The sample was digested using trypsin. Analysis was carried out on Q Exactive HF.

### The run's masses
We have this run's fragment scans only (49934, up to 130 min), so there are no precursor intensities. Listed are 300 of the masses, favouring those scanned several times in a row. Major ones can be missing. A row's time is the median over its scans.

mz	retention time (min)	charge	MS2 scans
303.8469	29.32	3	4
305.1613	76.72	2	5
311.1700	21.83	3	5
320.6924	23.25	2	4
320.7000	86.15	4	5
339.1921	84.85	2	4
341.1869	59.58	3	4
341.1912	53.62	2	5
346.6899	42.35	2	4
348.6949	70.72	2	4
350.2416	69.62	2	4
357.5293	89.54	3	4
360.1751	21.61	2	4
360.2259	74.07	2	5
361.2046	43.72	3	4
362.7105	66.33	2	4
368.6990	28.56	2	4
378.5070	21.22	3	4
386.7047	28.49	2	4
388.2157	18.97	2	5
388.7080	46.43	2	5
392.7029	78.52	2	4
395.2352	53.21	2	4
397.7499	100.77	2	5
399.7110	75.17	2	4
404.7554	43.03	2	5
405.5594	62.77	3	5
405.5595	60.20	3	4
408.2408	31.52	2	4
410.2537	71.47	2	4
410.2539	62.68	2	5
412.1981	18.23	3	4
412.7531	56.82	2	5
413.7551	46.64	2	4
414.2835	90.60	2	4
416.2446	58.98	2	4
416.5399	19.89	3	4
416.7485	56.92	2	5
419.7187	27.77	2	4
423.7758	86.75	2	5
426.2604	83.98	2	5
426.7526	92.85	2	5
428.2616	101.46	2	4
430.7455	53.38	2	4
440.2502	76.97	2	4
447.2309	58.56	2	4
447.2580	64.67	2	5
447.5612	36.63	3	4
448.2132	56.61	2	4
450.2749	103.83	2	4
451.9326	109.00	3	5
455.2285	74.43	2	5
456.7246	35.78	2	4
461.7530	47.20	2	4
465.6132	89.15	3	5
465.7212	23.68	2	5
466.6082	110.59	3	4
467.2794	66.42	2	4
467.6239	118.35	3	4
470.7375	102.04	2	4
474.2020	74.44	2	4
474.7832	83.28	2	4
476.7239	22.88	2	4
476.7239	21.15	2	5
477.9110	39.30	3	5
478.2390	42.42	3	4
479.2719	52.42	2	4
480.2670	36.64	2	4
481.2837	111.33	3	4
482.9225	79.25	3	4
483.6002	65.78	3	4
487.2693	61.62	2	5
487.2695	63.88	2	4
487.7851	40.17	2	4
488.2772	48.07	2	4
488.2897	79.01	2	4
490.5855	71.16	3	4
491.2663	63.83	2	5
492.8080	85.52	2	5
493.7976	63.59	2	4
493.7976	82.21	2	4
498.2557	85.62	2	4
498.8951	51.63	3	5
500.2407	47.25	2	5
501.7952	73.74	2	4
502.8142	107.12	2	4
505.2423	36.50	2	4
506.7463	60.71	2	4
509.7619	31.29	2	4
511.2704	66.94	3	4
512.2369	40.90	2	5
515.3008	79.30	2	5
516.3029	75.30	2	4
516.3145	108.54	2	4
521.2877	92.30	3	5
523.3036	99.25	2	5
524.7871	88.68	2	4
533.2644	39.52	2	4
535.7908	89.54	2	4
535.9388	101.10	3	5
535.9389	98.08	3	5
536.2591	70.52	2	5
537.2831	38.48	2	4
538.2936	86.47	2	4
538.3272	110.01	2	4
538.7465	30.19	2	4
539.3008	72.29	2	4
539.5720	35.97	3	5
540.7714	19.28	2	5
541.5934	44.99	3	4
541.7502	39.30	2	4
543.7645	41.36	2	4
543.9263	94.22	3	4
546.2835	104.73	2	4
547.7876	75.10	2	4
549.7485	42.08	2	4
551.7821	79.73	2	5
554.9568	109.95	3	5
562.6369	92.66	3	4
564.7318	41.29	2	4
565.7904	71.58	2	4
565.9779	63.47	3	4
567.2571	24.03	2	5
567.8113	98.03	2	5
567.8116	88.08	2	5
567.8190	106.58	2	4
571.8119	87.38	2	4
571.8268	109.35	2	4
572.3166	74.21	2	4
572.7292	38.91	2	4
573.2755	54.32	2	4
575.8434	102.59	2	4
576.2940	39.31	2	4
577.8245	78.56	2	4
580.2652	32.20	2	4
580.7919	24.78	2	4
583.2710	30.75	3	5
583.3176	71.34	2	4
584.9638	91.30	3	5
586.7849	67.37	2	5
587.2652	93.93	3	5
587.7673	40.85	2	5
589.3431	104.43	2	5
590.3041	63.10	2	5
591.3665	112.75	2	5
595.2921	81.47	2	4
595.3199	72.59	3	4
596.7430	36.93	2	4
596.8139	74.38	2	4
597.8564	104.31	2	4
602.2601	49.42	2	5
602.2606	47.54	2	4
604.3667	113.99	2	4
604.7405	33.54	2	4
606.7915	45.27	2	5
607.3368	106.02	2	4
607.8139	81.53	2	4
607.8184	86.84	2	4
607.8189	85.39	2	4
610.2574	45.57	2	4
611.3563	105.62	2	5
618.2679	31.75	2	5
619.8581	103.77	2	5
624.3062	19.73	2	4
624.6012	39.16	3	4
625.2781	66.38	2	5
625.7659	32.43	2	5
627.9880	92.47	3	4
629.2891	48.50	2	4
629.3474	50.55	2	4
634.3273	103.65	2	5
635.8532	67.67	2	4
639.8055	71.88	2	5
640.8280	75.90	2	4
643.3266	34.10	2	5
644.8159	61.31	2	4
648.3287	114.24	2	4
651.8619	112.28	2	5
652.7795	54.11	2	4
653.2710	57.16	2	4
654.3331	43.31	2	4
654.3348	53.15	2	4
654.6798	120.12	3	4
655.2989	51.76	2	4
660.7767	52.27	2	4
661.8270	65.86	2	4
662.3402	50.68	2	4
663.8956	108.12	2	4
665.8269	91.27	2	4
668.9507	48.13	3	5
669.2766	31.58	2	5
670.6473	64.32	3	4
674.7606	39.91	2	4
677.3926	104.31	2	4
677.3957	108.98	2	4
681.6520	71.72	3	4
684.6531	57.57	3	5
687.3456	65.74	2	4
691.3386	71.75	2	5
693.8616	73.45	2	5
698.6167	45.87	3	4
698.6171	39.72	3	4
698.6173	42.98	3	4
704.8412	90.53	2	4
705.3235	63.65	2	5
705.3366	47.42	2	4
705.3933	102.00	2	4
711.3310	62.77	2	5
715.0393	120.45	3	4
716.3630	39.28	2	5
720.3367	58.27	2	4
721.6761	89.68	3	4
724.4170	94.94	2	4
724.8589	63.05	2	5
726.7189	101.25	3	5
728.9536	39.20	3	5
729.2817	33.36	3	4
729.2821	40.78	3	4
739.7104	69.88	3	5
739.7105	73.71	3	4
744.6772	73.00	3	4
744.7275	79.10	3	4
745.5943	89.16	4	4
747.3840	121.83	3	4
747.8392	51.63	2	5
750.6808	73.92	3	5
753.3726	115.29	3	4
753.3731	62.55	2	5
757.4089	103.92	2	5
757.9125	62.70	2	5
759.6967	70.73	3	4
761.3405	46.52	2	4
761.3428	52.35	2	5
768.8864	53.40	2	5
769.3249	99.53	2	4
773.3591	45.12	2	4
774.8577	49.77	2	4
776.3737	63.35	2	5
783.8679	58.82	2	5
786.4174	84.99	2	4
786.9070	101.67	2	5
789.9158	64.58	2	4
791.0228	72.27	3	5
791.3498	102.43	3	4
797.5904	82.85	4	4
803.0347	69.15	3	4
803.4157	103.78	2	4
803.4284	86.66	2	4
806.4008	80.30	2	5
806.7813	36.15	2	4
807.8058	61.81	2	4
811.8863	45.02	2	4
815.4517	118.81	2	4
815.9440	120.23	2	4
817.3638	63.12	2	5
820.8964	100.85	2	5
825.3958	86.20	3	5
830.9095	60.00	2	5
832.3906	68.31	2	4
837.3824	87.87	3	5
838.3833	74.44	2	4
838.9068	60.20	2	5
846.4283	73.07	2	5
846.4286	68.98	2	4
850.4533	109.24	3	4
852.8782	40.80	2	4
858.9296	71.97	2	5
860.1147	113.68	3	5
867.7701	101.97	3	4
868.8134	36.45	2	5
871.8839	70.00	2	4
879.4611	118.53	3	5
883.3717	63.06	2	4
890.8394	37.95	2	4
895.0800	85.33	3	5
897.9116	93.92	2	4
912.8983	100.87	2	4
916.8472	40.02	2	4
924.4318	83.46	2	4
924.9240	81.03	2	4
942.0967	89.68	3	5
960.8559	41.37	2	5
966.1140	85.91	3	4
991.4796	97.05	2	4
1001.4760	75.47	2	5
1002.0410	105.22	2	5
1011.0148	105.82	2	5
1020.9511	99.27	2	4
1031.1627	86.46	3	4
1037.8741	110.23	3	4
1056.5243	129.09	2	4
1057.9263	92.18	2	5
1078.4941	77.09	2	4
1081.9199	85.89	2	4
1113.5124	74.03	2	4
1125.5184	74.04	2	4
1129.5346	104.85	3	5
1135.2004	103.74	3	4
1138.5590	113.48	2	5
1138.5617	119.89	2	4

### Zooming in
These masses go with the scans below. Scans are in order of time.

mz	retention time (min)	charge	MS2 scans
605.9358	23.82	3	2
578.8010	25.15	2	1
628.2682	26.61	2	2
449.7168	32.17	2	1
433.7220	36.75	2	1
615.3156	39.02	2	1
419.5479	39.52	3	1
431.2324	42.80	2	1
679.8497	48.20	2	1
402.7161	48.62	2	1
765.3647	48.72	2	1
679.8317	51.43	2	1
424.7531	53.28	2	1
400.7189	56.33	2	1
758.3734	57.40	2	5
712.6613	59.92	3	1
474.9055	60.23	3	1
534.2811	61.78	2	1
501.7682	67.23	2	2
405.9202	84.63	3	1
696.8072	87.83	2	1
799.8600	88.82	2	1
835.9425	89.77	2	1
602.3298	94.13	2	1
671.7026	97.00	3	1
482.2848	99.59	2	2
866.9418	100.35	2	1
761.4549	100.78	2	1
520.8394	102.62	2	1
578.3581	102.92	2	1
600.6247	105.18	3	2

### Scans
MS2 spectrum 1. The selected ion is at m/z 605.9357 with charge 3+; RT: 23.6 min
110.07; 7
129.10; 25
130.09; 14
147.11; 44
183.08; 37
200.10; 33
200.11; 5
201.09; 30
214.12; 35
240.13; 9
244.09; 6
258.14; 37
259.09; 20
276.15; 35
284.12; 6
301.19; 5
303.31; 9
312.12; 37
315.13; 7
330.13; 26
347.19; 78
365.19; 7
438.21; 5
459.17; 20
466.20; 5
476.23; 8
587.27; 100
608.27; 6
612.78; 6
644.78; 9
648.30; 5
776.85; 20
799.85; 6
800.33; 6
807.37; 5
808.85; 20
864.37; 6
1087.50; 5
Leading candidate: no peptide assigned

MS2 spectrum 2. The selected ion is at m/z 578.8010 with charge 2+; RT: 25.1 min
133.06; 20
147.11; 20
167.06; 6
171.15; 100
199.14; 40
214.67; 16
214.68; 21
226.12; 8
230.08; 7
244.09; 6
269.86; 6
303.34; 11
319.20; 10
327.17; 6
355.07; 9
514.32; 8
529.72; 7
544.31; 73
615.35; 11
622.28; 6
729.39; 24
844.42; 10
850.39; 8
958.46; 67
Leading candidate: VVNDNAPQTAK
How sure: very high, 99%
Alternatives: none close
Fragment matches:
133.06; 20 (?)
147.11; 20 (y1)
167.06; 6 (?)
171.15; 100 (a2)
199.14; 40 (b2)
214.67; 16 (?)
214.68; 21 (?)
226.12; 8 (PQ internal)
230.08; 7 (ND internal)
244.09; 6 (?)
269.86; 6 (?)
303.34; 11 (?)
319.20; 10 (y3)
327.17; 6 (PQT internal)
355.07; 9 (?)
514.32; 8 (?)
529.72; 7 (?)
544.31; 73 (y5)
615.35; 11 (y6)
622.28; 6 (?)
729.39; 24 (y7)
844.42; 10 (y8)
850.39; 8 (?)
958.46; 67 (y9)

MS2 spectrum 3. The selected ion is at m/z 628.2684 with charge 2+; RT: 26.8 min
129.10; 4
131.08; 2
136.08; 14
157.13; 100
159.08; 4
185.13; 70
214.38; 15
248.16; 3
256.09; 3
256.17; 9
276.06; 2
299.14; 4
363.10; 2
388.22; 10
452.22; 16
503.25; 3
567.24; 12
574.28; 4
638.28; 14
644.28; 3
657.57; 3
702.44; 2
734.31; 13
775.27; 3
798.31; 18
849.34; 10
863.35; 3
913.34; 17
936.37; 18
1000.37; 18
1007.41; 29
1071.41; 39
Leading candidate: AIASDC[+57.0215]ADGM[+15.9949]TK
How sure: very high, 99%
Alternatives: none close
Fragment matches:
129.10; 4 (y1-H2O)
131.08; 2 (AS-CO internal)
136.08; 14 (?)
157.13; 100 (a2)
159.08; 4 (AS internal)
185.13; 70 (b2)
214.38; 15 (?)
248.16; 3 (y2)
256.09; 3 (?)
256.17; 9 (b3)
276.06; 2 (DC[+57.0215] internal)
299.14; 4 (?)
363.10; 2 (SDC[+57.0215] internal)
388.22; 10 (y4-CH4SO)
452.22; 16 (y4)
503.25; 3 (y5-CH4SO)
567.24; 12 (y5)
574.28; 4 (y6-CH4SO)
638.28; 14 (y6)
644.28; 3 (?)
657.57; 3 (?)
702.44; 2 (?)
734.31; 13 (y7-CH4SO)
775.27; 3 (?)
798.31; 18 (y7)
849.34; 10 (y8-CH4SO)
863.35; 3 (?)
913.34; 17 (y8)
936.37; 18 (y9-CH4SO)
1000.37; 18 (y9)
1007.41; 29 (y10-CH4SO)
1071.41; 39 (y10)

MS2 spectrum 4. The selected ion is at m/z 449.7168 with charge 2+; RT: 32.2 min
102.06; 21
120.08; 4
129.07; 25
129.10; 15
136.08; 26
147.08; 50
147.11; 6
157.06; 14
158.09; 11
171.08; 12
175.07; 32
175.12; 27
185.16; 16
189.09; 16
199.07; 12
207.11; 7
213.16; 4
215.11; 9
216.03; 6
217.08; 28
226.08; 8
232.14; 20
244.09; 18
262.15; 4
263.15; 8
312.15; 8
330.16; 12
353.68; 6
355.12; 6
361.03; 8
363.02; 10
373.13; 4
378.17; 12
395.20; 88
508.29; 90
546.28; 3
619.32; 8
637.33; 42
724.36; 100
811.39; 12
Leading candidate: SSSEIYGR
How sure: very high, 99%
Alternatives: none close
Fragment matches:
102.06; 21 (imm. E)
120.08; 4 (?)
129.07; 25 (?)
129.10; 15 (?)
136.08; 26 (imm. Y)
147.08; 50 (a2)
147.11; 6 (?)
157.06; 14 (b2-H2O)
158.09; 11 (y1-NH3)
171.08; 12 (?)
175.07; 32 (b2)
175.12; 27 (y1)
185.16; 16 (?)
189.09; 16 (SE-CO internal)
199.07; 12 (SE-H2O internal)
207.11; 7 (?)
213.16; 4 (?)
215.11; 9 (y2-NH3)
216.03; 6 (?)
217.08; 28 (SE internal)
226.08; 8 (?)
232.14; 20 (y2)
244.09; 18 (b3-H2O)
262.15; 4 (?)
263.15; 8 (?)
312.15; 8 (SEI-H2O internal)
330.16; 12 (SEI internal)
353.68; 6 (y6-H2O 2+)
355.12; 6 (?)
361.03; 8 (?)
363.02; 10 (?)
373.13; 4 (b4-H2O)
378.17; 12 (y3-NH3)
395.20; 88 (y3)
508.29; 90 (y4)
546.28; 3 (?)
619.32; 8 (y5-H2O)
637.33; 42 (y5)
724.36; 100 (y6)
811.39; 12 (y7)

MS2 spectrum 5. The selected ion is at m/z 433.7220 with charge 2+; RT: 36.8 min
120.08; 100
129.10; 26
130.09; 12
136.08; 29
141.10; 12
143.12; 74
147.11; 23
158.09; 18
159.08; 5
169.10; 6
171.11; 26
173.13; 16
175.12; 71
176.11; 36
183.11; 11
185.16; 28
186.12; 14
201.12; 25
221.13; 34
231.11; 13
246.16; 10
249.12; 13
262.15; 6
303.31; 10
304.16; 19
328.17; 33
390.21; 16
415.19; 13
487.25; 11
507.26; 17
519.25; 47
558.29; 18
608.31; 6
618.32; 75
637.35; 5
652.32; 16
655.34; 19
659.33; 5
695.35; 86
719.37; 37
Leading candidate: FTVEQSR
How sure: very high, 98%
Alternatives: none close
Fragment matches:
120.08; 100 (imm. F)
129.10; 26 (?)
130.09; 12 (?)
136.08; 29 (?)
141.10; 12 (?)
143.12; 74 (?)
147.11; 23 (?)
158.09; 18 (y1-NH3)
159.08; 5 (?)
169.10; 6 (?)
171.11; 26 (?)
173.13; 16 (TV-CO internal)
175.12; 71 (y1)
176.11; 36 (?)
183.11; 11 (TV-H2O internal)
185.16; 28 (?)
186.12; 14 (?)
201.12; 25 (TV internal)
221.13; 34 (a2)
231.11; 13 (b2-H2O)
246.16; 10 (?)
249.12; 13 (b2)
262.15; 6 (y2)
303.31; 10 (?)
304.16; 19 (?)
328.17; 33 (?)
390.21; 16 (y3)
415.19; 13 (?)
487.25; 11 (?)
507.26; 17 (?)
519.25; 47 (y4)
558.29; 18 (?)
608.31; 6 (?)
618.32; 75 (y5)
637.35; 5 (?)
652.32; 16 (?)
655.34; 19 (?)
659.33; 5 (?)
695.35; 86 (?)
719.37; 37 (y6)

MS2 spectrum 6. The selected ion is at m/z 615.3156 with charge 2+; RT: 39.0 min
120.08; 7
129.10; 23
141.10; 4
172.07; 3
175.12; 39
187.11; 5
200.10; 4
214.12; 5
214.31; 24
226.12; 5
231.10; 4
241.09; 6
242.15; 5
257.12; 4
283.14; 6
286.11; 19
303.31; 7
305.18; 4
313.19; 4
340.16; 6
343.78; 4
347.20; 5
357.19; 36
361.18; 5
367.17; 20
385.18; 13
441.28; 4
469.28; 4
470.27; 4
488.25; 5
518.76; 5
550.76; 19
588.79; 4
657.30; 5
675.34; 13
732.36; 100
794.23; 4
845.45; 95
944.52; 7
Leading candidate: GGGGGVIGAQETAR
How sure: very high, 99%
Alternatives: none close
Fragment matches:
120.08; 7 (?)
129.10; 23 (?)
141.10; 4 (?)
172.07; 3 (b3)
175.12; 39 (y1)
187.11; 5 (?)
200.10; 4 (AQ internal)
214.12; 5 (GGV internal)
214.31; 24 (?)
226.12; 5 (?)
231.10; 4 (ET internal)
241.09; 6 (?)
242.15; 5 (IGA internal)
257.12; 4 (GAQ internal)
283.14; 6 (?)
286.11; 19 (b5)
303.31; 7 (?)
305.18; 4 (?)
313.19; 4 (?)
340.16; 6 (?)
343.78; 4 (?)
347.20; 5 (y3)
357.19; 36 (a6)
361.18; 5 (?)
367.17; 20 (b6-H2O)
385.18; 13 (b6)
441.28; 4 (?)
469.28; 4 (?)
470.27; 4 (?)
488.25; 5 (?)
518.76; 5 (?)
550.76; 19 (?)
588.79; 4 (?)
657.30; 5 (?)
675.34; 13 (y6)
732.36; 100 (y7)
794.23; 4 (?)
845.45; 95 (y8)
944.52; 7 (y9)

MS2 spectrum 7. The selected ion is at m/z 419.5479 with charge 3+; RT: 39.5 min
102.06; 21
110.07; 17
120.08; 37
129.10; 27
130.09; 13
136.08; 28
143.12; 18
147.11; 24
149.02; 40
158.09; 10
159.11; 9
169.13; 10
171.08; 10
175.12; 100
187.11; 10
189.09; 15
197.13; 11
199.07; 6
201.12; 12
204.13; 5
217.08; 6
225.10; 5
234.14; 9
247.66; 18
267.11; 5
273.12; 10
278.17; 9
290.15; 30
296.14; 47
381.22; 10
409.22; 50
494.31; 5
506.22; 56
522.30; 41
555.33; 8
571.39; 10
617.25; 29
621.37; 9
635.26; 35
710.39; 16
Leading candidate: ASHILVESEDR with an M+1 precursor
How sure: very high, 99%
Alternatives: none close
Fragment matches:
102.06; 21 (imm. E)
110.07; 17 (imm. H)
120.08; 37 (?)
129.10; 27 (?)
130.09; 13 (?)
136.08; 28 (?)
143.12; 18 (?)
147.11; 24 (?)
149.02; 40 (?)
158.09; 10 (y1-NH3)
159.11; 9 (?)
169.13; 10 (?)
171.08; 10 (?)
175.12; 100 (y1)
187.11; 10 (?)
189.09; 15 (ES-CO internal)
197.13; 11 (?)
199.07; 6 (ES-H2O internal)
201.12; 12 (?)
204.13; 5 (?)
217.08; 6 (ES internal)
225.10; 5 (SH internal)
234.14; 9 (?)
247.66; 18 (?)
267.11; 5 (?)
273.12; 10 (y2-NH3)
278.17; 9 (?)
290.15; 30 (y2)
296.14; 47 (b3)
381.22; 10 (a4)
409.22; 50 (b4)
494.31; 5 (a5)
506.22; 56 (y4)
522.30; 41 (b5)
555.33; 8 (?)
571.39; 10 (?)
617.25; 29 (y5-H2O)
621.37; 9 (b6)
635.26; 35 (y5)
710.39; 16 (?)

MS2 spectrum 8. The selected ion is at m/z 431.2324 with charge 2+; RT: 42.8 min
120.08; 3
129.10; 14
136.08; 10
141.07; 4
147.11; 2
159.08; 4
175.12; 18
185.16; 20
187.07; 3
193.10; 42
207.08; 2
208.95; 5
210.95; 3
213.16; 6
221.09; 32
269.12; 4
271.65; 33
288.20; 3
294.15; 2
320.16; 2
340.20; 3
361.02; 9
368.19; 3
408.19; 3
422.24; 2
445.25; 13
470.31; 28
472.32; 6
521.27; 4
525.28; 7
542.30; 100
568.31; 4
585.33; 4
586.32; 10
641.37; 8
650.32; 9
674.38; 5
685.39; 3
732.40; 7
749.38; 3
Leading candidate: GYVPGNVR
How sure: very high, 98%
Alternatives: none close
Fragment matches:
120.08; 3 (?)
129.10; 14 (?)
136.08; 10 (imm. Y)
141.07; 4 (?)
147.11; 2 (?)
159.08; 4 (?)
175.12; 18 (y1)
185.16; 20 (?)
187.07; 3 (?)
193.10; 42 (a2)
207.08; 2 (?)
208.95; 5 (?)
210.95; 3 (?)
213.16; 6 (?)
221.09; 32 (b2)
269.12; 4 (PGN internal)
271.65; 33 (y5 2+)
288.20; 3 (?)
294.15; 2 (?)
320.16; 2 (b3)
340.20; 3 (?)
361.02; 9 (?)
368.19; 3 (VPGN internal)
408.19; 3 (?)
422.24; 2 (?)
445.25; 13 (y4)
470.31; 28 (?)
472.32; 6 (?)
521.27; 4 (?)
525.28; 7 (y5-NH3)
542.30; 100 (y5)
568.31; 4 (?)
585.33; 4 (?)
586.32; 10 (?)
641.37; 8 (y6)
650.32; 9 (?)
674.38; 5 (?)
685.39; 3 (?)
732.40; 7 (?)
749.38; 3 (?)

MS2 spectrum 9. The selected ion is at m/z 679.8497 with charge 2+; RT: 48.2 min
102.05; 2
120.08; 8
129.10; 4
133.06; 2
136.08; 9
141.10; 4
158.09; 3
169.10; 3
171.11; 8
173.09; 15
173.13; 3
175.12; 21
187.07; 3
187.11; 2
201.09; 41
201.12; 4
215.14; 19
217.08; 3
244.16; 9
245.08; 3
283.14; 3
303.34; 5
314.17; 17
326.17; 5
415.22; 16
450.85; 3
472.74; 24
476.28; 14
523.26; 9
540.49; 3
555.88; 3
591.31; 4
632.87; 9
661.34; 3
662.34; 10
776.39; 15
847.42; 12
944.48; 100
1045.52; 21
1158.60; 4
Leading candidate: AEITPANADTVTR
How sure: very high, 99%
Alternatives: none close
Fragment matches:
102.05; 2 (imm. E)
120.08; 8 (?)
129.10; 4 (?)
133.06; 2 (?)
136.08; 9 (?)
141.10; 4 (PA-CO internal)
158.09; 3 (y1-NH3)
169.10; 3 (PA internal)
171.11; 8 (?)
173.09; 15 (a2)
173.13; 3 (TV-CO internal)
175.12; 21 (y1)
187.07; 3 (AD internal)
187.11; 2 (?)
201.09; 41 (b2)
201.12; 4 (TV internal)
215.14; 19 (IT internal)
217.08; 3 (DT internal)
244.16; 9 (?)
245.08; 3 (?)
283.14; 3 (PAN internal)
303.34; 5 (?)
314.17; 17 (b3)
326.17; 5 (?)
415.22; 16 (b4)
450.85; 3 (?)
472.74; 24 (y9 2+)
476.28; 14 (y4)
523.26; 9 (y10 2+)
540.49; 3 (?)
555.88; 3 (?)
591.31; 4 (y5)
632.87; 9 (?)
661.34; 3 (?)
662.34; 10 (y6)
776.39; 15 (y7)
847.42; 12 (y8)
944.48; 100 (y9)
1045.52; 21 (y10)
1158.60; 4 (y11)

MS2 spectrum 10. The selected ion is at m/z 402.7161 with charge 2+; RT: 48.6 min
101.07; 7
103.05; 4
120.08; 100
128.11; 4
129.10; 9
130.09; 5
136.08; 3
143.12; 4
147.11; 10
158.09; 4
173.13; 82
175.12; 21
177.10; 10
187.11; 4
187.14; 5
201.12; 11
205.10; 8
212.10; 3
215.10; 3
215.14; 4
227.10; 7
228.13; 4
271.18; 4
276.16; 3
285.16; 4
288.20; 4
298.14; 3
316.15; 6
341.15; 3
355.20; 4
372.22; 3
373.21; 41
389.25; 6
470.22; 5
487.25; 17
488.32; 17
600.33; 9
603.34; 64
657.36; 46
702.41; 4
Leading candidate: FGINPEK
How sure: very high, 99%
Alternatives: none close
Fragment matches:
101.07; 7 (?)
103.05; 4 (?)
120.08; 100 (imm. F)
128.11; 4 (?)
129.10; 9 (y1-H2O)
130.09; 5 (y1-NH3)
136.08; 3 (?)
143.12; 4 (?)
147.11; 10 (y1)
158.09; 4 (?)
173.13; 82 (?)
175.12; 21 (?)
177.10; 10 (a2)
187.11; 4 (?)
187.14; 5 (?)
201.12; 11 (?)
205.10; 8 (b2)
212.10; 3 (NP internal)
215.10; 3 (?)
215.14; 4 (?)
227.10; 7 (PE internal)
228.13; 4 (IN internal)
271.18; 4 (?)
276.16; 3 (y2)
285.16; 4 (GIN internal)
288.20; 4 (?)
298.14; 3 (?)
316.15; 6 (?)
341.15; 3 (NPE internal)
355.20; 4 (y3-H2O)
372.22; 3 (?)
373.21; 41 (y3)
389.25; 6 (?)
470.22; 5 (y4-NH3)
487.25; 17 (y4)
488.32; 17 (?)
600.33; 9 (y5)
603.34; 64 (?)
657.36; 46 (y6)
702.41; 4 (?)

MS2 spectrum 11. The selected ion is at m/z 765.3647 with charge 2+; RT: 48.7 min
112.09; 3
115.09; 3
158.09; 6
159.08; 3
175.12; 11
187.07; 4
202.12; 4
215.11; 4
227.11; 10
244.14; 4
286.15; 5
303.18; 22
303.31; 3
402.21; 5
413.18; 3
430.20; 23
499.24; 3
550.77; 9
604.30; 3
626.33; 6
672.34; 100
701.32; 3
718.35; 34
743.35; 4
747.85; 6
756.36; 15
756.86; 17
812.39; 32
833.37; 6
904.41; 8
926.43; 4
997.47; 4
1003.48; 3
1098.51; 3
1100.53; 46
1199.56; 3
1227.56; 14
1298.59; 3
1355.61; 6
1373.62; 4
Leading candidate: GESRPVADNATEAGR
How sure: high, 90%
Alternatives: none close
Fragment matches:
112.09; 3 (imm. R-NH3)
115.09; 3 (?)
158.09; 6 (y1-NH3)
159.08; 3 (a2)
175.12; 11 (y1)
187.07; 4 (b2)
202.12; 4 (?)
215.11; 4 (y2-NH3)
227.11; 10 (?)
244.14; 4 (SR internal)
286.15; 5 (y3-NH3)
303.18; 22 (y3)
303.31; 3 (?)
402.21; 5 (a4)
413.18; 3 (b4-NH3)
430.20; 23 (b4)
499.24; 3 (b10 2+)
550.77; 9 (y11 2+)
604.30; 3 (y6)
626.33; 6 (b6)
672.34; 100 (y13 2+)
701.32; 3 (y7-NH3)
718.35; 34 (y7)
743.35; 4 (?)
747.85; 6 (?)
756.36; 15 (precursor-H2O 2+)
756.86; 17 (precursor-NH3 2+)
812.39; 32 (b8)
833.37; 6 (y8)
904.41; 8 (y9)
926.43; 4 (b9)
997.47; 4 (b10)
1003.48; 3 (y10)
1098.51; 3 (b11)
1100.53; 46 (y11)
1199.56; 3 (a12)
1227.56; 14 (b12)
1298.59; 3 (b13)
1355.61; 6 (b14)
1373.62; 4 (?)

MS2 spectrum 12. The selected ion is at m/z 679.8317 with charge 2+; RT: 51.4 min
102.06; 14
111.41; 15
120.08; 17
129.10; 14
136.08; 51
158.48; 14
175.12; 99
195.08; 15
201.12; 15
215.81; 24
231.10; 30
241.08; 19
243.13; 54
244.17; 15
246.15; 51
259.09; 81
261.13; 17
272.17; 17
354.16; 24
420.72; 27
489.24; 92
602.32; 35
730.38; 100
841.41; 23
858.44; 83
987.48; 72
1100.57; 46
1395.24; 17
Leading candidate: EELEQQINEAR
How sure: very high, 99%
Alternatives: none close
Fragment matches:
102.06; 14 (a1)
111.41; 15 (?)
120.08; 17 (?)
129.10; 14 (?)
136.08; 51 (?)
158.48; 14 (?)
175.12; 99 (y1)
195.08; 15 (?)
201.12; 15 (?)
215.81; 24 (?)
231.10; 30 (a2)
241.08; 19 (b2-H2O)
243.13; 54 (EL internal)
244.17; 15 (?)
246.15; 51 (y2)
259.09; 81 (b2)
261.13; 17 (?)
272.17; 17 (?)
354.16; 24 (b3-H2O)
420.72; 27 (y7-H2O 2+)
489.24; 92 (y4)
602.32; 35 (y5)
730.38; 100 (y6)
841.41; 23 (y7-NH3)
858.44; 83 (y7)
987.48; 72 (y8)
1100.57; 46 (y9)
1395.24; 17 (?)

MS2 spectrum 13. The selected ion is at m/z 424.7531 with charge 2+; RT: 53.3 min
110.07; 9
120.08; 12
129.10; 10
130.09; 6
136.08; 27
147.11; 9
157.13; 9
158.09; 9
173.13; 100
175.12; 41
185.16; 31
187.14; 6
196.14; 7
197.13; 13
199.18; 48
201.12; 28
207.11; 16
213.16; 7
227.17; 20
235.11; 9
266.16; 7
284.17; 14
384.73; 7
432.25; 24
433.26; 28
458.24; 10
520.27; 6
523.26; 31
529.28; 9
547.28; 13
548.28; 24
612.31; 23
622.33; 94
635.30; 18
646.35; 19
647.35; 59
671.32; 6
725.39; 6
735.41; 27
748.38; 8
Leading candidate: ILVNYAR
How sure: high, 95%
Alternatives: none close
Fragment matches:
110.07; 9 (?)
120.08; 12 (?)
129.10; 10 (?)
130.09; 6 (?)
136.08; 27 (imm. Y)
147.11; 9 (?)
157.13; 9 (?)
158.09; 9 (y1-NH3)
173.13; 100 (?)
175.12; 41 (y1)
185.16; 31 (?)
187.14; 6 (?)
196.14; 7 (?)
197.13; 13 (?)
199.18; 48 (a2)
201.12; 28 (?)
207.11; 16 (?)
213.16; 7 (?)
227.17; 20 (b2)
235.11; 9 (?)
266.16; 7 (?)
284.17; 14 (?)
384.73; 7 (?)
432.25; 24 (?)
433.26; 28 (?)
458.24; 10 (?)
520.27; 6 (?)
523.26; 31 (y4)
529.28; 9 (?)
547.28; 13 (?)
548.28; 24 (?)
612.31; 23 (?)
622.33; 94 (y5)
635.30; 18 (?)
646.35; 19 (?)
647.35; 59 (?)
671.32; 6 (?)
725.39; 6 (?)
735.41; 27 (y6)
748.38; 8 (?)

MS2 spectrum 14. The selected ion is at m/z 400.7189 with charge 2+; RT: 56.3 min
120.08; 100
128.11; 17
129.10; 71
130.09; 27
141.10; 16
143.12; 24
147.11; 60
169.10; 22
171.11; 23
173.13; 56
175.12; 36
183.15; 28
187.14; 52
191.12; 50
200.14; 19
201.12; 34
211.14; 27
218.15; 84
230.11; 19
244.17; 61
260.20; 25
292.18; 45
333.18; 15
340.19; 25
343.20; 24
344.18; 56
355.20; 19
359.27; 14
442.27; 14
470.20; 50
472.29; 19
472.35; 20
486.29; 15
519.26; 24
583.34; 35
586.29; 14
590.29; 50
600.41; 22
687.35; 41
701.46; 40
Leading candidate: LPAWDAK
How sure: very high, 99%
Alternatives: none close
Fragment matches:
120.08; 100 (?)
128.11; 17 (?)
129.10; 71 (y1-H2O)
130.09; 27 (y1-NH3)
141.10; 16 (?)
143.12; 24 (?)
147.11; 60 (y1)
169.10; 22 (?)
171.11; 23 (?)
173.13; 56 (?)
175.12; 36 (?)
183.15; 28 (a2)
187.14; 52 (?)
191.12; 50 (?)
200.14; 19 (y2-H2O)
201.12; 34 (y2-NH3)
211.14; 27 (b2)
218.15; 84 (y2)
230.11; 19 (?)
244.17; 61 (?)
260.20; 25 (?)
292.18; 45 (?)
333.18; 15 (y3)
340.19; 25 (?)
343.20; 24 (?)
344.18; 56 (y6 2+)
355.20; 19 (?)
359.27; 14 (?)
442.27; 14 (?)
470.20; 50 (PAWD internal)
472.29; 19 (?)
472.35; 20 (?)
486.29; 15 (?)
519.26; 24 (y4)
583.34; 35 (?)
586.29; 14 (?)
590.29; 50 (y5)
600.41; 22 (?)
687.35; 41 (y6)
701.46; 40 (?)

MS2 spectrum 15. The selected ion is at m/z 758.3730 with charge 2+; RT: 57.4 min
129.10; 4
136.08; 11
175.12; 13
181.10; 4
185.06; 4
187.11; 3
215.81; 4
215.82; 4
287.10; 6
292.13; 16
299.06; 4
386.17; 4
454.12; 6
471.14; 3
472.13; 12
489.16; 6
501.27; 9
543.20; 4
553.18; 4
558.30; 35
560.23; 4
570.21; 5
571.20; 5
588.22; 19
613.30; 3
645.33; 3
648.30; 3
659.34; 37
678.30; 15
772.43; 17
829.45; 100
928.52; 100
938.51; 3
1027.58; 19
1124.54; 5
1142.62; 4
Leading candidate: DSN[+0.9840]GNVVGLTGPTQR
How sure: moderate, 75%
Alternatives: DSNGN[+0.9840]VVGLTGPTQR, very low, 25%
Too few site-determining ions to place the modification firmly.
Fragment matches under the best match:
129.10; 4 (?)
136.08; 11 (?)
175.12; 13 (y1)
181.10; 4 (?)
185.06; 4 (b2-H2O)
187.11; 3 (?)
215.81; 4 (?)
215.82; 4 (?)
287.10; 6 (N[+0.9840]GN internal)
292.13; 16 (?)
299.06; 4 (?)
386.17; 4 (N[+0.9840]GNV internal)
454.12; 6 (?)
471.14; 3 (b5-H2O)
472.13; 12 (b5-NH3)
489.16; 6 (b5)
501.27; 9 (y4)
543.20; 4 (?)
553.18; 4 (?)
558.30; 35 (y5)
560.23; 4 (a6)
570.21; 5 (b6-H2O)
571.20; 5 (b6-NH3)
588.22; 19 (b6)
613.30; 3 (?)
645.33; 3 (?)
648.30; 3 (?)
659.34; 37 (y6)
678.30; 15 (?)
772.43; 17 (y7)
829.45; 100 (y8)
928.52; 100 (y9)
938.51; 3 (?)
1027.58; 19 (y10)
1124.54; 5 (?)
1142.62; 4 (?)

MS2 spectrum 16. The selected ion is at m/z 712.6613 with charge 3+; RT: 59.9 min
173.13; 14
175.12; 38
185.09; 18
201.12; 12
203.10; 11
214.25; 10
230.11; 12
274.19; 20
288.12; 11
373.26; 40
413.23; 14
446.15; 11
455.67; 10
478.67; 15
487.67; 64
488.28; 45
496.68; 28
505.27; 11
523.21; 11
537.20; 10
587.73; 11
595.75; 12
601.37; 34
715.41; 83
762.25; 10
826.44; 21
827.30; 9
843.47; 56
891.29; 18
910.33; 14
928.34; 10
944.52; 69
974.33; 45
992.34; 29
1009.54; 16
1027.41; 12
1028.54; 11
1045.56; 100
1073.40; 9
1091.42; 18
Leading candidate: M[+15.9949]TGHM[+15.9949]GDETVTTQNLDVVR
How sure: very high, 99%
Alternatives: none close
Fragment matches:
173.13; 14 (TV-CO internal)
175.12; 38 (y1)
185.09; 18 (b2-CH4SO)
201.12; 12 (TV internal)
203.10; 11 (TT internal)
214.25; 10 (?)
230.11; 12 (TQ internal)
274.19; 20 (y2)
288.12; 11 (?)
373.26; 40 (y3)
413.23; 14 (y7-H2O 2+)
446.15; 11 (b8 2+)
455.67; 10 (?)
478.67; 15 (?)
487.67; 64 (b9-H2O 2+)
488.28; 45 (y4)
496.68; 28 (b9 2+)
505.27; 11 (?)
523.21; 11 (?)
537.20; 10 (b10-H2O 2+)
587.73; 11 (b11-H2O 2+)
595.75; 12 (?)
601.37; 34 (y5)
715.41; 83 (y6)
762.25; 10 (b7)
826.44; 21 (y7-NH3)
827.30; 9 (b8-CH4SO)
843.47; 56 (y7)
891.29; 18 (b8)
910.33; 14 (?)
928.34; 10 (?)
944.52; 69 (y8)
974.33; 45 (b9-H2O)
992.34; 29 (b9)
1009.54; 16 (?)
1027.41; 12 (b10-CH4SO)
1028.54; 11 (y9-NH3)
1045.56; 100 (y9)
1073.40; 9 (b10-H2O)
1091.42; 18 (b10)

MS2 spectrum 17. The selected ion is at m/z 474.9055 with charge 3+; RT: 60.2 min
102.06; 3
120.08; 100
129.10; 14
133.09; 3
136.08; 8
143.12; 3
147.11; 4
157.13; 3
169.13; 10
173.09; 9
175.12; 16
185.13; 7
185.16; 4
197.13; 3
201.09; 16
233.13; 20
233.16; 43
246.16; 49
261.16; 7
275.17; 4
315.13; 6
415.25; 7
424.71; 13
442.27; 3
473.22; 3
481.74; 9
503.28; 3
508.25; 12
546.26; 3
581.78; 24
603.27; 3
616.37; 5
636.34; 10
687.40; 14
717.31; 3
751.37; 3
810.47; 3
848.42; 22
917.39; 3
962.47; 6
Leading candidate: FLAENPDKFDAR
How sure: very high, 99%
Alternatives: none close
Fragment matches:
102.06; 3 (imm. E)
120.08; 100 (imm. F)
129.10; 14 (?)
133.09; 3 (?)
136.08; 8 (?)
143.12; 3 (?)
147.11; 4 (?)
157.13; 3 (LA-CO internal)
169.13; 10 (?)
173.09; 9 (AE-CO internal)
175.12; 16 (y1)
185.13; 7 (LA internal)
185.16; 4 (?)
197.13; 3 (?)
201.09; 16 (AE internal)
233.13; 20 (?)
233.16; 43 (a2)
246.16; 49 (y2)
261.16; 7 (b2)
275.17; 4 (?)
315.13; 6 (AEN internal)
415.25; 7 (?)
424.71; 13 (y7 2+)
442.27; 3 (?)
473.22; 3 (y8-NH3 2+)
481.74; 9 (y8 2+)
503.28; 3 (?)
508.25; 12 (y4)
546.26; 3 (y9 2+)
581.78; 24 (y10 2+)
603.27; 3 (PDKFD internal)
616.37; 5 (?)
636.34; 10 (y5)
687.40; 14 (?)
717.31; 3 (?)
751.37; 3 (y6)
810.47; 3 (?)
848.42; 22 (y7)
917.39; 3 (?)
962.47; 6 (y8)

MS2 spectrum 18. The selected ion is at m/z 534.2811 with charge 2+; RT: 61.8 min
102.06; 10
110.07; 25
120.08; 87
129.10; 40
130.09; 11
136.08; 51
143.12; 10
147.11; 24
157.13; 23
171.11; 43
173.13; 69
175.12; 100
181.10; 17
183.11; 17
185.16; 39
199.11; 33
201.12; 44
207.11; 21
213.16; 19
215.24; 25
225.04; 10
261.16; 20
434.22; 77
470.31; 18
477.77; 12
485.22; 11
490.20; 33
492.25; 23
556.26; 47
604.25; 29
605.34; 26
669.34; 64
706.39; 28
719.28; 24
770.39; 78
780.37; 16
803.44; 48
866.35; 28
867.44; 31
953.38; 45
Leading candidate: LSPTLAM[+15.9949]YR
How sure: very high, 99%
Alternatives: none close
Fragment matches:
102.06; 10 (?)
110.07; 25 (?)
120.08; 87 (?)
129.10; 40 (?)
130.09; 11 (?)
136.08; 51 (imm. Y)
143.12; 10 (?)
147.11; 24 (?)
157.13; 23 (?)
171.11; 43 (PT-CO internal)
173.13; 69 (a2)
175.12; 100 (y1)
181.10; 17 (PT-H2O internal)
183.11; 17 (b2-H2O)
185.16; 39 (?)
199.11; 33 (PT internal)
201.12; 44 (b2)
207.11; 21 (?)
213.16; 19 (?)
215.24; 25 (?)
225.04; 10 (?)
261.16; 20 (?)
434.22; 77 (y7 2+)
470.31; 18 (?)
477.77; 12 (?)
485.22; 11 (y3)
490.20; 33 (?)
492.25; 23 (y4-CH4SO)
556.26; 47 (y4)
604.25; 29 (?)
605.34; 26 (y5-CH4SO)
669.34; 64 (y5)
706.39; 28 (y6-CH4SO)
719.28; 24 (?)
770.39; 78 (y6)
780.37; 16 (?)
803.44; 48 (y7-CH4SO)
866.35; 28 (?)
867.44; 31 (y7)
953.38; 45 (?)

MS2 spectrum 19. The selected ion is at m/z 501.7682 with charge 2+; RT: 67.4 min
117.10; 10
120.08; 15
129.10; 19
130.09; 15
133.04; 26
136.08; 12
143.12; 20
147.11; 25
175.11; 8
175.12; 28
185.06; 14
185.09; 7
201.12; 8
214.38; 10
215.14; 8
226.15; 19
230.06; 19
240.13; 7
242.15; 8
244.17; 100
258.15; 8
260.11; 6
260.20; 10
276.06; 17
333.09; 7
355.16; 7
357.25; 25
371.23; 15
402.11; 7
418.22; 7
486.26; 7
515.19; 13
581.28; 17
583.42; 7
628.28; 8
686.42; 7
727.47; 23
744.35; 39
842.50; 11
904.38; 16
Leading candidate: no peptide assigned

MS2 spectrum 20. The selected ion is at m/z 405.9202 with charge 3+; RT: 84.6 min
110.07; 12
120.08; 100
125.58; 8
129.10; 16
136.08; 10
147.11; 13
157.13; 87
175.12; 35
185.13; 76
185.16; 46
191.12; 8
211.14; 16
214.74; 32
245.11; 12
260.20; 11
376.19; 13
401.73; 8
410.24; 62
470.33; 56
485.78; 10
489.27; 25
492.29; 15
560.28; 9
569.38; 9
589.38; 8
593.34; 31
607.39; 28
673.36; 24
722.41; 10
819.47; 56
Leading candidate: LAIVPDHPLLK
How sure: very high, 99%
Alternatives: none close
Fragment matches:
110.07; 12 (imm. H)
120.08; 100 (?)
125.58; 8 (?)
129.10; 16 (y1-H2O)
136.08; 10 (?)
147.11; 13 (y1)
157.13; 87 (a2)
175.12; 35 (?)
185.13; 76 (b2)
185.16; 46 (?)
191.12; 8 (?)
211.14; 16 (PL internal)
214.74; 32 (?)
245.11; 12 (?)
260.20; 11 (y2)
376.19; 13 (?)
401.73; 8 (?)
410.24; 62 (y7 2+)
470.33; 56 (y4)
485.78; 10 (?)
489.27; 25 (?)
492.29; 15 (?)
560.28; 9 (PDHPL internal)
569.38; 9 (?)
589.38; 8 (?)
593.34; 31 (?)
607.39; 28 (y5)
673.36; 24 (PDHPLL internal)
722.41; 10 (y6)
819.47; 56 (y7)

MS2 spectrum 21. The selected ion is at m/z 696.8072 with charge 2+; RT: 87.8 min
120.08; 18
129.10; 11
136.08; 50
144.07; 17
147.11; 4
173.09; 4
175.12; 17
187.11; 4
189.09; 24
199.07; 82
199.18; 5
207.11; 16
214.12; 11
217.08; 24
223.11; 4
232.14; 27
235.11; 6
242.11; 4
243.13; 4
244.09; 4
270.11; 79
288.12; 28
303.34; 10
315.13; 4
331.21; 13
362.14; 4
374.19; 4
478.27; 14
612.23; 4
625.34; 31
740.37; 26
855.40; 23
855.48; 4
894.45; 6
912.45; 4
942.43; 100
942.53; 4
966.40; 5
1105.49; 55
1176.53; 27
Leading candidate: DTAYSDDFFVGR
How sure: very high, 99%
Alternatives: none close
Fragment matches:
120.08; 18 (imm. F)
129.10; 11 (?)
136.08; 50 (imm. Y)
144.07; 17 (?)
147.11; 4 (?)
173.09; 4 (TA internal)
175.12; 17 (y1)
187.11; 4 (?)
189.09; 24 (a2)
199.07; 82 (b2-H2O)
199.18; 5 (?)
207.11; 16 (AY-CO internal)
214.12; 11 (?)
217.08; 24 (b2)
223.11; 4 (?)
232.14; 27 (y2)
235.11; 6 (AY internal)
242.11; 4 (?)
243.13; 4 (?)
244.09; 4 (?)
270.11; 79 (b3-H2O)
288.12; 28 (b3)
303.34; 10 (?)
315.13; 4 (?)
331.21; 13 (y3)
362.14; 4 (?)
374.19; 4 (?)
478.27; 14 (y4)
612.23; 4 (?)
625.34; 31 (y5)
740.37; 26 (y6)
855.40; 23 (y7)
855.48; 4 (?)
894.45; 6 (?)
912.45; 4 (?)
942.43; 100 (y8)
942.53; 4 (?)
966.40; 5 (?)
1105.49; 55 (y9)
1176.53; 27 (y10)

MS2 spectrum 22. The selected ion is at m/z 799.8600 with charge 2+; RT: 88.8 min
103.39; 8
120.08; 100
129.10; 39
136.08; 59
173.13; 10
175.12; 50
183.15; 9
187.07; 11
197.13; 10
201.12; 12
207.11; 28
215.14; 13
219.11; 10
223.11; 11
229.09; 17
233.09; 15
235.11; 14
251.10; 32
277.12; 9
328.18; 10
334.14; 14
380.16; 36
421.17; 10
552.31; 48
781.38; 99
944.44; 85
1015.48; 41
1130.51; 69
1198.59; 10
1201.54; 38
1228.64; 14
Leading candidate: YSFADAYGGDYITR
How sure: very high, 99%
Alternatives: none close
Fragment matches:
103.39; 8 (?)
120.08; 100 (imm. F)
129.10; 39 (?)
136.08; 59 (imm. Y)
173.13; 10 (?)
175.12; 50 (y1)
183.15; 9 (?)
187.07; 11 (AD internal)
197.13; 10 (IT-H2O internal)
201.12; 12 (?)
207.11; 28 (SF-CO internal)
215.14; 13 (IT internal)
219.11; 10 (FA internal)
223.11; 11 (a2)
229.09; 17 (?)
233.09; 15 (b2-H2O)
235.11; 14 (SF internal)
251.10; 32 (b2)
277.12; 9 (?)
328.18; 10 (?)
334.14; 14 (FAD internal)
380.16; 36 (b3-H2O)
421.17; 10 (?)
552.31; 48 (y4)
781.38; 99 (y7)
944.44; 85 (y8)
1015.48; 41 (y9)
1130.51; 69 (y10)
1198.59; 10 (?)
1201.54; 38 (y11)
1228.64; 14 (?)

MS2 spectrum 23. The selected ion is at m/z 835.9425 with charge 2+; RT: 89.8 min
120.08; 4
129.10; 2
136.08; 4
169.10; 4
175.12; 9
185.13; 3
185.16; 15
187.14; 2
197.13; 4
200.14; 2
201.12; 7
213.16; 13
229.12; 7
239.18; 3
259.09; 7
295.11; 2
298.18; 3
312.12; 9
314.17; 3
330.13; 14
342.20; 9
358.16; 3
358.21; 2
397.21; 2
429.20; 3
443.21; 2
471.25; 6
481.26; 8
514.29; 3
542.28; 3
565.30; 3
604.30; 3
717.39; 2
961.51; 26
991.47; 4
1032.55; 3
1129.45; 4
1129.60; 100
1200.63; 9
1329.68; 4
Leading candidate: LVEEAPAPFITEAQR
How sure: very high, 99%
Alternatives: none close
Fragment matches:
120.08; 4 (imm. F)
129.10; 2 (?)
136.08; 4 (?)
169.10; 4 (AP internal)
175.12; 9 (y1)
185.13; 3 (?)
185.16; 15 (a2)
187.14; 2 (?)
197.13; 4 (?)
200.14; 2 (?)
201.12; 7 (VE-CO internal)
213.16; 13 (b2)
229.12; 7 (VE internal)
239.18; 3 (?)
259.09; 7 (EE internal)
295.11; 2 (?)
298.18; 3 (?)
312.12; 9 (EEA-H2O internal)
314.17; 3 (?)
330.13; 14 (EEA internal)
342.20; 9 (b3)
358.16; 3 (VEE internal)
358.21; 2 (PFI internal)
397.21; 2 (?)
429.20; 3 (VEEA internal)
443.21; 2 (?)
471.25; 6 (b4)
481.26; 8 (y8 2+)
514.29; 3 (a5)
542.28; 3 (b5)
565.30; 3 (y10 2+)
604.30; 3 (y5)
717.39; 2 (y6)
961.51; 26 (y8)
991.47; 4 (?)
1032.55; 3 (y9)
1129.45; 4 (?)
1129.60; 100 (y10)
1200.63; 9 (y11)
1329.68; 4 (y12)

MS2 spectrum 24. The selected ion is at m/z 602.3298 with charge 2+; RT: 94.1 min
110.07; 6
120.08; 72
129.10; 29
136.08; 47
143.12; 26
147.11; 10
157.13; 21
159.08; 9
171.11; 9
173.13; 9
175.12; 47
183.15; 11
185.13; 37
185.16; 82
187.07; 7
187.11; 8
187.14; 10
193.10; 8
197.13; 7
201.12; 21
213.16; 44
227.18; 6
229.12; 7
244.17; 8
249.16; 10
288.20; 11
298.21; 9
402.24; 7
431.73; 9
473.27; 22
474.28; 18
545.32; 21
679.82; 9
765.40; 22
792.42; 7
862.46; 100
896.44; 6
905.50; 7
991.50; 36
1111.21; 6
Leading candidate: VIEPGYAWIR
How sure: very high, 99%
Alternatives: none close
Fragment matches:
110.07; 6 (?)
120.08; 72 (?)
129.10; 29 (?)
136.08; 47 (imm. Y)
143.12; 26 (?)
147.11; 10 (?)
157.13; 21 (?)
159.08; 9 (?)
171.11; 9 (?)
173.13; 9 (?)
175.12; 47 (y1)
183.15; 11 (?)
185.13; 37 (?)
185.16; 82 (a2)
187.07; 7 (?)
187.11; 8 (?)
187.14; 10 (?)
193.10; 8 (?)
197.13; 7 (?)
201.12; 21 (?)
213.16; 44 (b2)
227.18; 6 (?)
229.12; 7 (?)
244.17; 8 (?)
249.16; 10 (?)
288.20; 11 (y2)
298.21; 9 (?)
402.24; 7 (?)
431.73; 9 (y7 2+)
473.27; 22 (?)
474.28; 18 (y3)
545.32; 21 (y4)
679.82; 9 (?)
765.40; 22 (y6)
792.42; 7 (?)
862.46; 100 (y7)
896.44; 6 (?)
905.50; 7 (?)
991.50; 36 (y8)
1111.21; 6 (?)

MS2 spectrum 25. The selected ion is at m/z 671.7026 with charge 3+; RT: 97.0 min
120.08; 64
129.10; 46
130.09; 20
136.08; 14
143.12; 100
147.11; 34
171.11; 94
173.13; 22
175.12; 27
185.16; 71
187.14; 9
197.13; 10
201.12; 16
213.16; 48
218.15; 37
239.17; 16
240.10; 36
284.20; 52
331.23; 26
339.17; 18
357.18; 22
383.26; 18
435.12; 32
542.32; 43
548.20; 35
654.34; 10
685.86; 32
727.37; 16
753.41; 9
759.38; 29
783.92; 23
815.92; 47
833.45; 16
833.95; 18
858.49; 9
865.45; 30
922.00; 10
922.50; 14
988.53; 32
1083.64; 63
Leading candidate: AVIVIM[+15.9949]GDDPKEDLAVLAK
How sure: very high, 99%
Alternatives: none close
Fragment matches:
120.08; 64 (?)
129.10; 46 (y1-H2O)
130.09; 20 (y1-NH3)
136.08; 14 (?)
143.12; 100 (a2)
147.11; 34 (y1)
171.11; 94 (b2)
173.13; 22 (?)
175.12; 27 (?)
185.16; 71 (VI-CO internal)
187.14; 9 (?)
197.13; 10 (?)
201.12; 16 (y2-NH3)
213.16; 48 (VI internal)
218.15; 37 (y2)
239.17; 16 (?)
240.10; 36 (?)
284.20; 52 (b3)
331.23; 26 (y3)
339.17; 18 (?)
357.18; 22 (?)
383.26; 18 (b4)
435.12; 32 (M[+15.9949]GDD internal)
542.32; 43 (y10 2+)
548.20; 35 (?)
654.34; 10 (PKEDLA internal)
685.86; 32 (y13 2+)
727.37; 16 (y14-CH4SO 2+)
753.41; 9 (?)
759.38; 29 (y14 2+)
783.92; 23 (y15-CH4SO 2+)
815.92; 47 (y15 2+)
833.45; 16 (y16-CH4SO 2+)
833.95; 18 (y16-CH4SO 2+ isotope)
858.49; 9 (y8)
865.45; 30 (y16 2+)
922.00; 10 (y17 2+)
922.50; 14 (y17 2+ isotope)
988.53; 32 (?)
1083.64; 63 (y10)

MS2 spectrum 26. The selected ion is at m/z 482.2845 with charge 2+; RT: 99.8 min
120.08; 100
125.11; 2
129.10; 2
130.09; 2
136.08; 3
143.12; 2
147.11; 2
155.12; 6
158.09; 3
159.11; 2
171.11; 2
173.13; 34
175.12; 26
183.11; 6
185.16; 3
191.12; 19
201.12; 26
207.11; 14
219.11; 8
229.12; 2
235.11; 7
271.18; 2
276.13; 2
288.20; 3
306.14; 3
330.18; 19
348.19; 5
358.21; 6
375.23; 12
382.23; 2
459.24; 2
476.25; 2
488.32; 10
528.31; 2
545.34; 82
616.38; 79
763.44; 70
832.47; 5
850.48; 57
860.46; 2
Leading candidate: unknown

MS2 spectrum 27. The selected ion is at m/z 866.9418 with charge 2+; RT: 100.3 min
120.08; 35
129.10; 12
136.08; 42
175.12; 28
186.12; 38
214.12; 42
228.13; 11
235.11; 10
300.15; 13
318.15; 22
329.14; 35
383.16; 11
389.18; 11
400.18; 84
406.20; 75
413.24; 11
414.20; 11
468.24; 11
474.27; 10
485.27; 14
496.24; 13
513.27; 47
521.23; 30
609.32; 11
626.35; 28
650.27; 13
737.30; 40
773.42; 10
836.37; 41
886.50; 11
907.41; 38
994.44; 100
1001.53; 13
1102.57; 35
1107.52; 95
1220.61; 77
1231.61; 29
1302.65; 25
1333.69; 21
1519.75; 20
Leading candidate: IGM[+15.9949]LAETDIVEAVAER
How sure: high, 90%
Alternatives: none close
Fragment matches:
120.08; 35 (?)
129.10; 12 (?)
136.08; 42 (?)
175.12; 28 (y1)
186.12; 38 (?)
214.12; 42 (?)
228.13; 11 (?)
235.11; 10 (?)
300.15; 13 (?)
318.15; 22 (b3)
329.14; 35 (?)
383.16; 11 (?)
389.18; 11 (?)
400.18; 84 (?)
406.20; 75 (?)
413.24; 11 (?)
414.20; 11 (?)
468.24; 11 (?)
474.27; 10 (y4)
485.27; 14 (?)
496.24; 13 (?)
513.27; 47 (?)
521.23; 30 (?)
609.32; 11 (?)
626.35; 28 (?)
650.27; 13 (?)
737.30; 40 (?)
773.42; 10 (y7)
836.37; 41 (?)
886.50; 11 (y8)
907.41; 38 (?)
994.44; 100 (?)
1001.53; 13 (y9)
1102.57; 35 (y10)
1107.52; 95 (?)
1220.61; 77 (?)
1231.61; 29 (y11)
1302.65; 25 (y12)
1333.69; 21 (?)
1519.75; 20 (?)

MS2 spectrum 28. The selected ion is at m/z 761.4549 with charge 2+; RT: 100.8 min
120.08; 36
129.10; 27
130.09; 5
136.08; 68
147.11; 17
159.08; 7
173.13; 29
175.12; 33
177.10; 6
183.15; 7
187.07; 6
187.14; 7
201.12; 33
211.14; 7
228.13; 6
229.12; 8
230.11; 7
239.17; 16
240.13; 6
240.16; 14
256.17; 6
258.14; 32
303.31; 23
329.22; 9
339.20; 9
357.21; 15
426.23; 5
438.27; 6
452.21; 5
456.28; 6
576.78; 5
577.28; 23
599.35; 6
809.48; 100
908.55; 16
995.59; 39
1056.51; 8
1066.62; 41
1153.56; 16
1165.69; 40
Leading candidate: TVGVVASVPIPEVVR
How sure: very high, 99%
Alternatives: none close
Fragment matches:
120.08; 36 (?)
129.10; 27 (?)
130.09; 5 (?)
136.08; 68 (?)
147.11; 17 (?)
159.08; 7 (AS internal)
173.13; 29 (a2)
175.12; 33 (y1)
177.10; 6 (?)
183.15; 7 (PI-CO internal)
187.07; 6 (?)
187.14; 7 (?)
201.12; 33 (b2)
211.14; 7 (PI internal)
228.13; 6 (?)
229.12; 8 (EV internal)
230.11; 7 (?)
239.17; 16 (?)
240.13; 6 (b3-H2O)
240.16; 14 (?)
256.17; 6 (VGV internal)
258.14; 32 (b3)
303.31; 23 (?)
329.22; 9 (a4)
339.20; 9 (b4-H2O)
357.21; 15 (b4)
426.23; 5 (?)
438.27; 6 (b5-H2O)
452.21; 5 (?)
456.28; 6 (b5)
576.78; 5 (?)
577.28; 23 (?)
599.35; 6 (y5)
809.48; 100 (y7)
908.55; 16 (y8)
995.59; 39 (y9)
1056.51; 8 (?)
1066.62; 41 (y10)
1153.56; 16 (?)
1165.69; 40 (y11)

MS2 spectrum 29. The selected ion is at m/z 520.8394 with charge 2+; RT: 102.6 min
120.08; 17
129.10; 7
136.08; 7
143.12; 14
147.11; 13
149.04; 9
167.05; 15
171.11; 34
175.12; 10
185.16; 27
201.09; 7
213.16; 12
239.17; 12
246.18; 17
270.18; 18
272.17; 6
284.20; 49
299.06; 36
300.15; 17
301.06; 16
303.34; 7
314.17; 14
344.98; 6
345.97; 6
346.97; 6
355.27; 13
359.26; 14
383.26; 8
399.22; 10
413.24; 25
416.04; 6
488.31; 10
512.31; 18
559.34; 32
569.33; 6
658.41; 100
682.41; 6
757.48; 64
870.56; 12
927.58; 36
Leading candidate: LGLVVAELVK
How sure: very high, 99%
Alternatives: none close
Fragment matches:
120.08; 17 (?)
129.10; 7 (y1-H2O)
136.08; 7 (?)
143.12; 14 (a2)
147.11; 13 (y1)
149.04; 9 (?)
167.05; 15 (?)
171.11; 34 (b2)
175.12; 10 (?)
185.16; 27 (LV-CO internal)
201.09; 7 (AE internal)
213.16; 12 (LV internal)
239.17; 12 (?)
246.18; 17 (y2)
270.18; 18 (GLV internal)
272.17; 6 (?)
284.20; 49 (b3)
299.06; 36 (?)
300.15; 17 (VAE internal)
301.06; 16 (?)
303.34; 7 (?)
314.17; 14 (AEL internal)
344.98; 6 (?)
345.97; 6 (?)
346.97; 6 (?)
355.27; 13 (a4)
359.26; 14 (y3)
383.26; 8 (b4)
399.22; 10 (VVAE internal)
413.24; 25 (VAEL internal)
416.04; 6 (?)
488.31; 10 (y4)
512.31; 18 (?)
559.34; 32 (y5)
569.33; 6 (?)
658.41; 100 (y6)
682.41; 6 (b7)
757.48; 64 (y7)
870.56; 12 (y8)
927.58; 36 (y9)

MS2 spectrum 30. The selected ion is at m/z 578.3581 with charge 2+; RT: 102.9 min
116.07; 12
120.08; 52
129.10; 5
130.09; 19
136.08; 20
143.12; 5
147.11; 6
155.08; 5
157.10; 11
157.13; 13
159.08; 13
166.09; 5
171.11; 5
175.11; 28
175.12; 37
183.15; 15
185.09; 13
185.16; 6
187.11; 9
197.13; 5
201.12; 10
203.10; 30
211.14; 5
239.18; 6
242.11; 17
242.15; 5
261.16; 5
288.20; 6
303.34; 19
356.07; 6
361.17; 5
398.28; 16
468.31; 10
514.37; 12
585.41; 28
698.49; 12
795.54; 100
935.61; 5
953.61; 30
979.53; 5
Leading candidate: TTGTPIALLIR
How sure: very high, 99%
Alternatives: none close
Fragment matches:
116.07; 12 (?)
120.08; 52 (?)
129.10; 5 (?)
130.09; 19 (?)
136.08; 20 (?)
143.12; 5 (?)
147.11; 6 (?)
155.08; 5 (?)
157.10; 11 (?)
157.13; 13 (?)
159.08; 13 (TG internal)
166.09; 5 (?)
171.11; 5 (?)
175.11; 28 (a2)
175.12; 37 (y1)
183.15; 15 (PI-CO internal)
185.09; 13 (b2-H2O)
185.16; 6 (?)
187.11; 9 (?)
197.13; 5 (?)
201.12; 10 (?)
203.10; 30 (b2)
211.14; 5 (PI internal)
239.18; 6 (?)
242.11; 17 (b3-H2O)
242.15; 5 (?)
261.16; 5 (?)
288.20; 6 (y2)
303.34; 19 (?)
356.07; 6 (?)
361.17; 5 (b4)
398.28; 16 (y7 2+)
468.31; 10 (y9-H2O 2+)
514.37; 12 (y4)
585.41; 28 (y5)
698.49; 12 (y6)
795.54; 100 (y7)
935.61; 5 (y9-H2O)
953.61; 30 (y9)
979.53; 5 (?)

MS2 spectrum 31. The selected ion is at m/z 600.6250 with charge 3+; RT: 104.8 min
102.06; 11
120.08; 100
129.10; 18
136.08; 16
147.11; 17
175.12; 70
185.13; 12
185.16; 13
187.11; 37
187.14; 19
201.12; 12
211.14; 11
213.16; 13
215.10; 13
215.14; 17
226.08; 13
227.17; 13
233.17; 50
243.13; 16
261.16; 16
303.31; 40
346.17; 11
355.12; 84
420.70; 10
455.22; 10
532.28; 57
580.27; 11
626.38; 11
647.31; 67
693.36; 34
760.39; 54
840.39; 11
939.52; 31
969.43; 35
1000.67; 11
Leading candidate: DVVHELM[+15.9949]EALDTQQR
How sure: very high, 99%
Alternatives: none close
Fragment matches:
102.06; 11 (imm. E)
120.08; 100 (?)
129.10; 18 (?)
136.08; 16 (?)
147.11; 17 (?)
175.12; 70 (y1)
185.13; 12 (AL internal)
185.16; 13 (?)
187.11; 37 (a2)
187.14; 19 (?)
201.12; 12 (?)
211.14; 11 (?)
213.16; 13 (?)
215.10; 13 (b2)
215.14; 17 (EL-CO internal)
226.08; 13 (?)
227.17; 13 (?)
233.17; 50 (?)
243.13; 16 (EL internal)
261.16; 16 (?)
303.31; 40 (?)
346.17; 11 (?)
355.12; 84 (?)
420.70; 10 (b7 2+)
455.22; 10 (?)
532.28; 57 (y4)
580.27; 11 (b5)
626.38; 11 (?)
647.31; 67 (y5)
693.36; 34 (b6)
760.39; 54 (y6)
840.39; 11 (b7)
939.52; 31 (?)
969.43; 35 (b8)
1000.67; 11 (?)

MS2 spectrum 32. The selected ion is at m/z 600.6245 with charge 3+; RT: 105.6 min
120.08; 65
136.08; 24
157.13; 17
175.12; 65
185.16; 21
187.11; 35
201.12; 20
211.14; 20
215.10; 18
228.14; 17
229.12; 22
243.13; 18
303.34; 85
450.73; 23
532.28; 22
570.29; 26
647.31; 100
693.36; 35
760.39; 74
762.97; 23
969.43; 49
The same precursor as scan 31. The peaks in common include that scan's b2, b6, b8, y1, y4, y5 and y6.
Leading candidate: DVVHELM[+15.9949]EALDTQQR
How sure: very high, 99%
Alternatives: none close
Fragment matches:
120.08; 65 (?)
136.08; 24 (?)
157.13; 17 (?)
175.12; 65 (y1)
185.16; 21 (?)
187.11; 35 (a2)
201.12; 20 (LD-CO internal)
211.14; 20 (?)
215.10; 18 (b2)
228.14; 17 (?)
229.12; 22 (LD internal)
243.13; 18 (EL internal)
303.34; 85 (?)
450.73; 23 (?)
532.28; 22 (y4)
570.29; 26 (?)
647.31; 100 (y5)
693.36; 35 (b6)
760.39; 74 (y6)
762.97; 23 (?)
969.43; 49 (b8)

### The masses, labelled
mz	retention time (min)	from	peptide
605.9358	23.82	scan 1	unassigned
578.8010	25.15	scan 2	VVNDNAPQTAK
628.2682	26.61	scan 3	AIASDC[+57.0215]ADGM[+15.9949]TK
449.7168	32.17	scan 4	SSSEIYGR
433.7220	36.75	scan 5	FTVEQSR
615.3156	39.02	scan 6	GGGGGVIGAQETAR
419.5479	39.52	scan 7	ASHILVESEDR with an M+1 precursor
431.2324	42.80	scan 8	GYVPGNVR
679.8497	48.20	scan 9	AEITPANADTVTR
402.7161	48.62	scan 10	FGINPEK
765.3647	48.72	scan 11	GESRPVADNATEAGR
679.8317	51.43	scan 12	EELEQQINEAR
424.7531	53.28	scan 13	ILVNYAR
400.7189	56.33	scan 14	LPAWDAK
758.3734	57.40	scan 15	DSN[+0.9840]GNVVGLTGPTQR (site uncertain)
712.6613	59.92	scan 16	M[+15.9949]TGHM[+15.9949]GDETVTTQNLDVVR
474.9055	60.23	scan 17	FLAENPDKFDAR
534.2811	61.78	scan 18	LSPTLAM[+15.9949]YR
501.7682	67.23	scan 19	unassigned
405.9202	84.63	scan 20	LAIVPDHPLLK
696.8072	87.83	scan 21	DTAYSDDFFVGR
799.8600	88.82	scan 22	YSFADAYGGDYITR
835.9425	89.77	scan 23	LVEEAPAPFITEAQR
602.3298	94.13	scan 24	VIEPGYAWIR
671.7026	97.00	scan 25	AVIVIM[+15.9949]GDDPKEDLAVLAK
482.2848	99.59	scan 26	unassigned
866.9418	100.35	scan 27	IGM[+15.9949]LAETDIVEAVAER
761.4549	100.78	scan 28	TVGVVASVPIPEVVR
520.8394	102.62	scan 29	LGLVVAELVK
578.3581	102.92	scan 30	TTGTPIALLIR
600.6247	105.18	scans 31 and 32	DVVHELM[+15.9949]EALDTQQR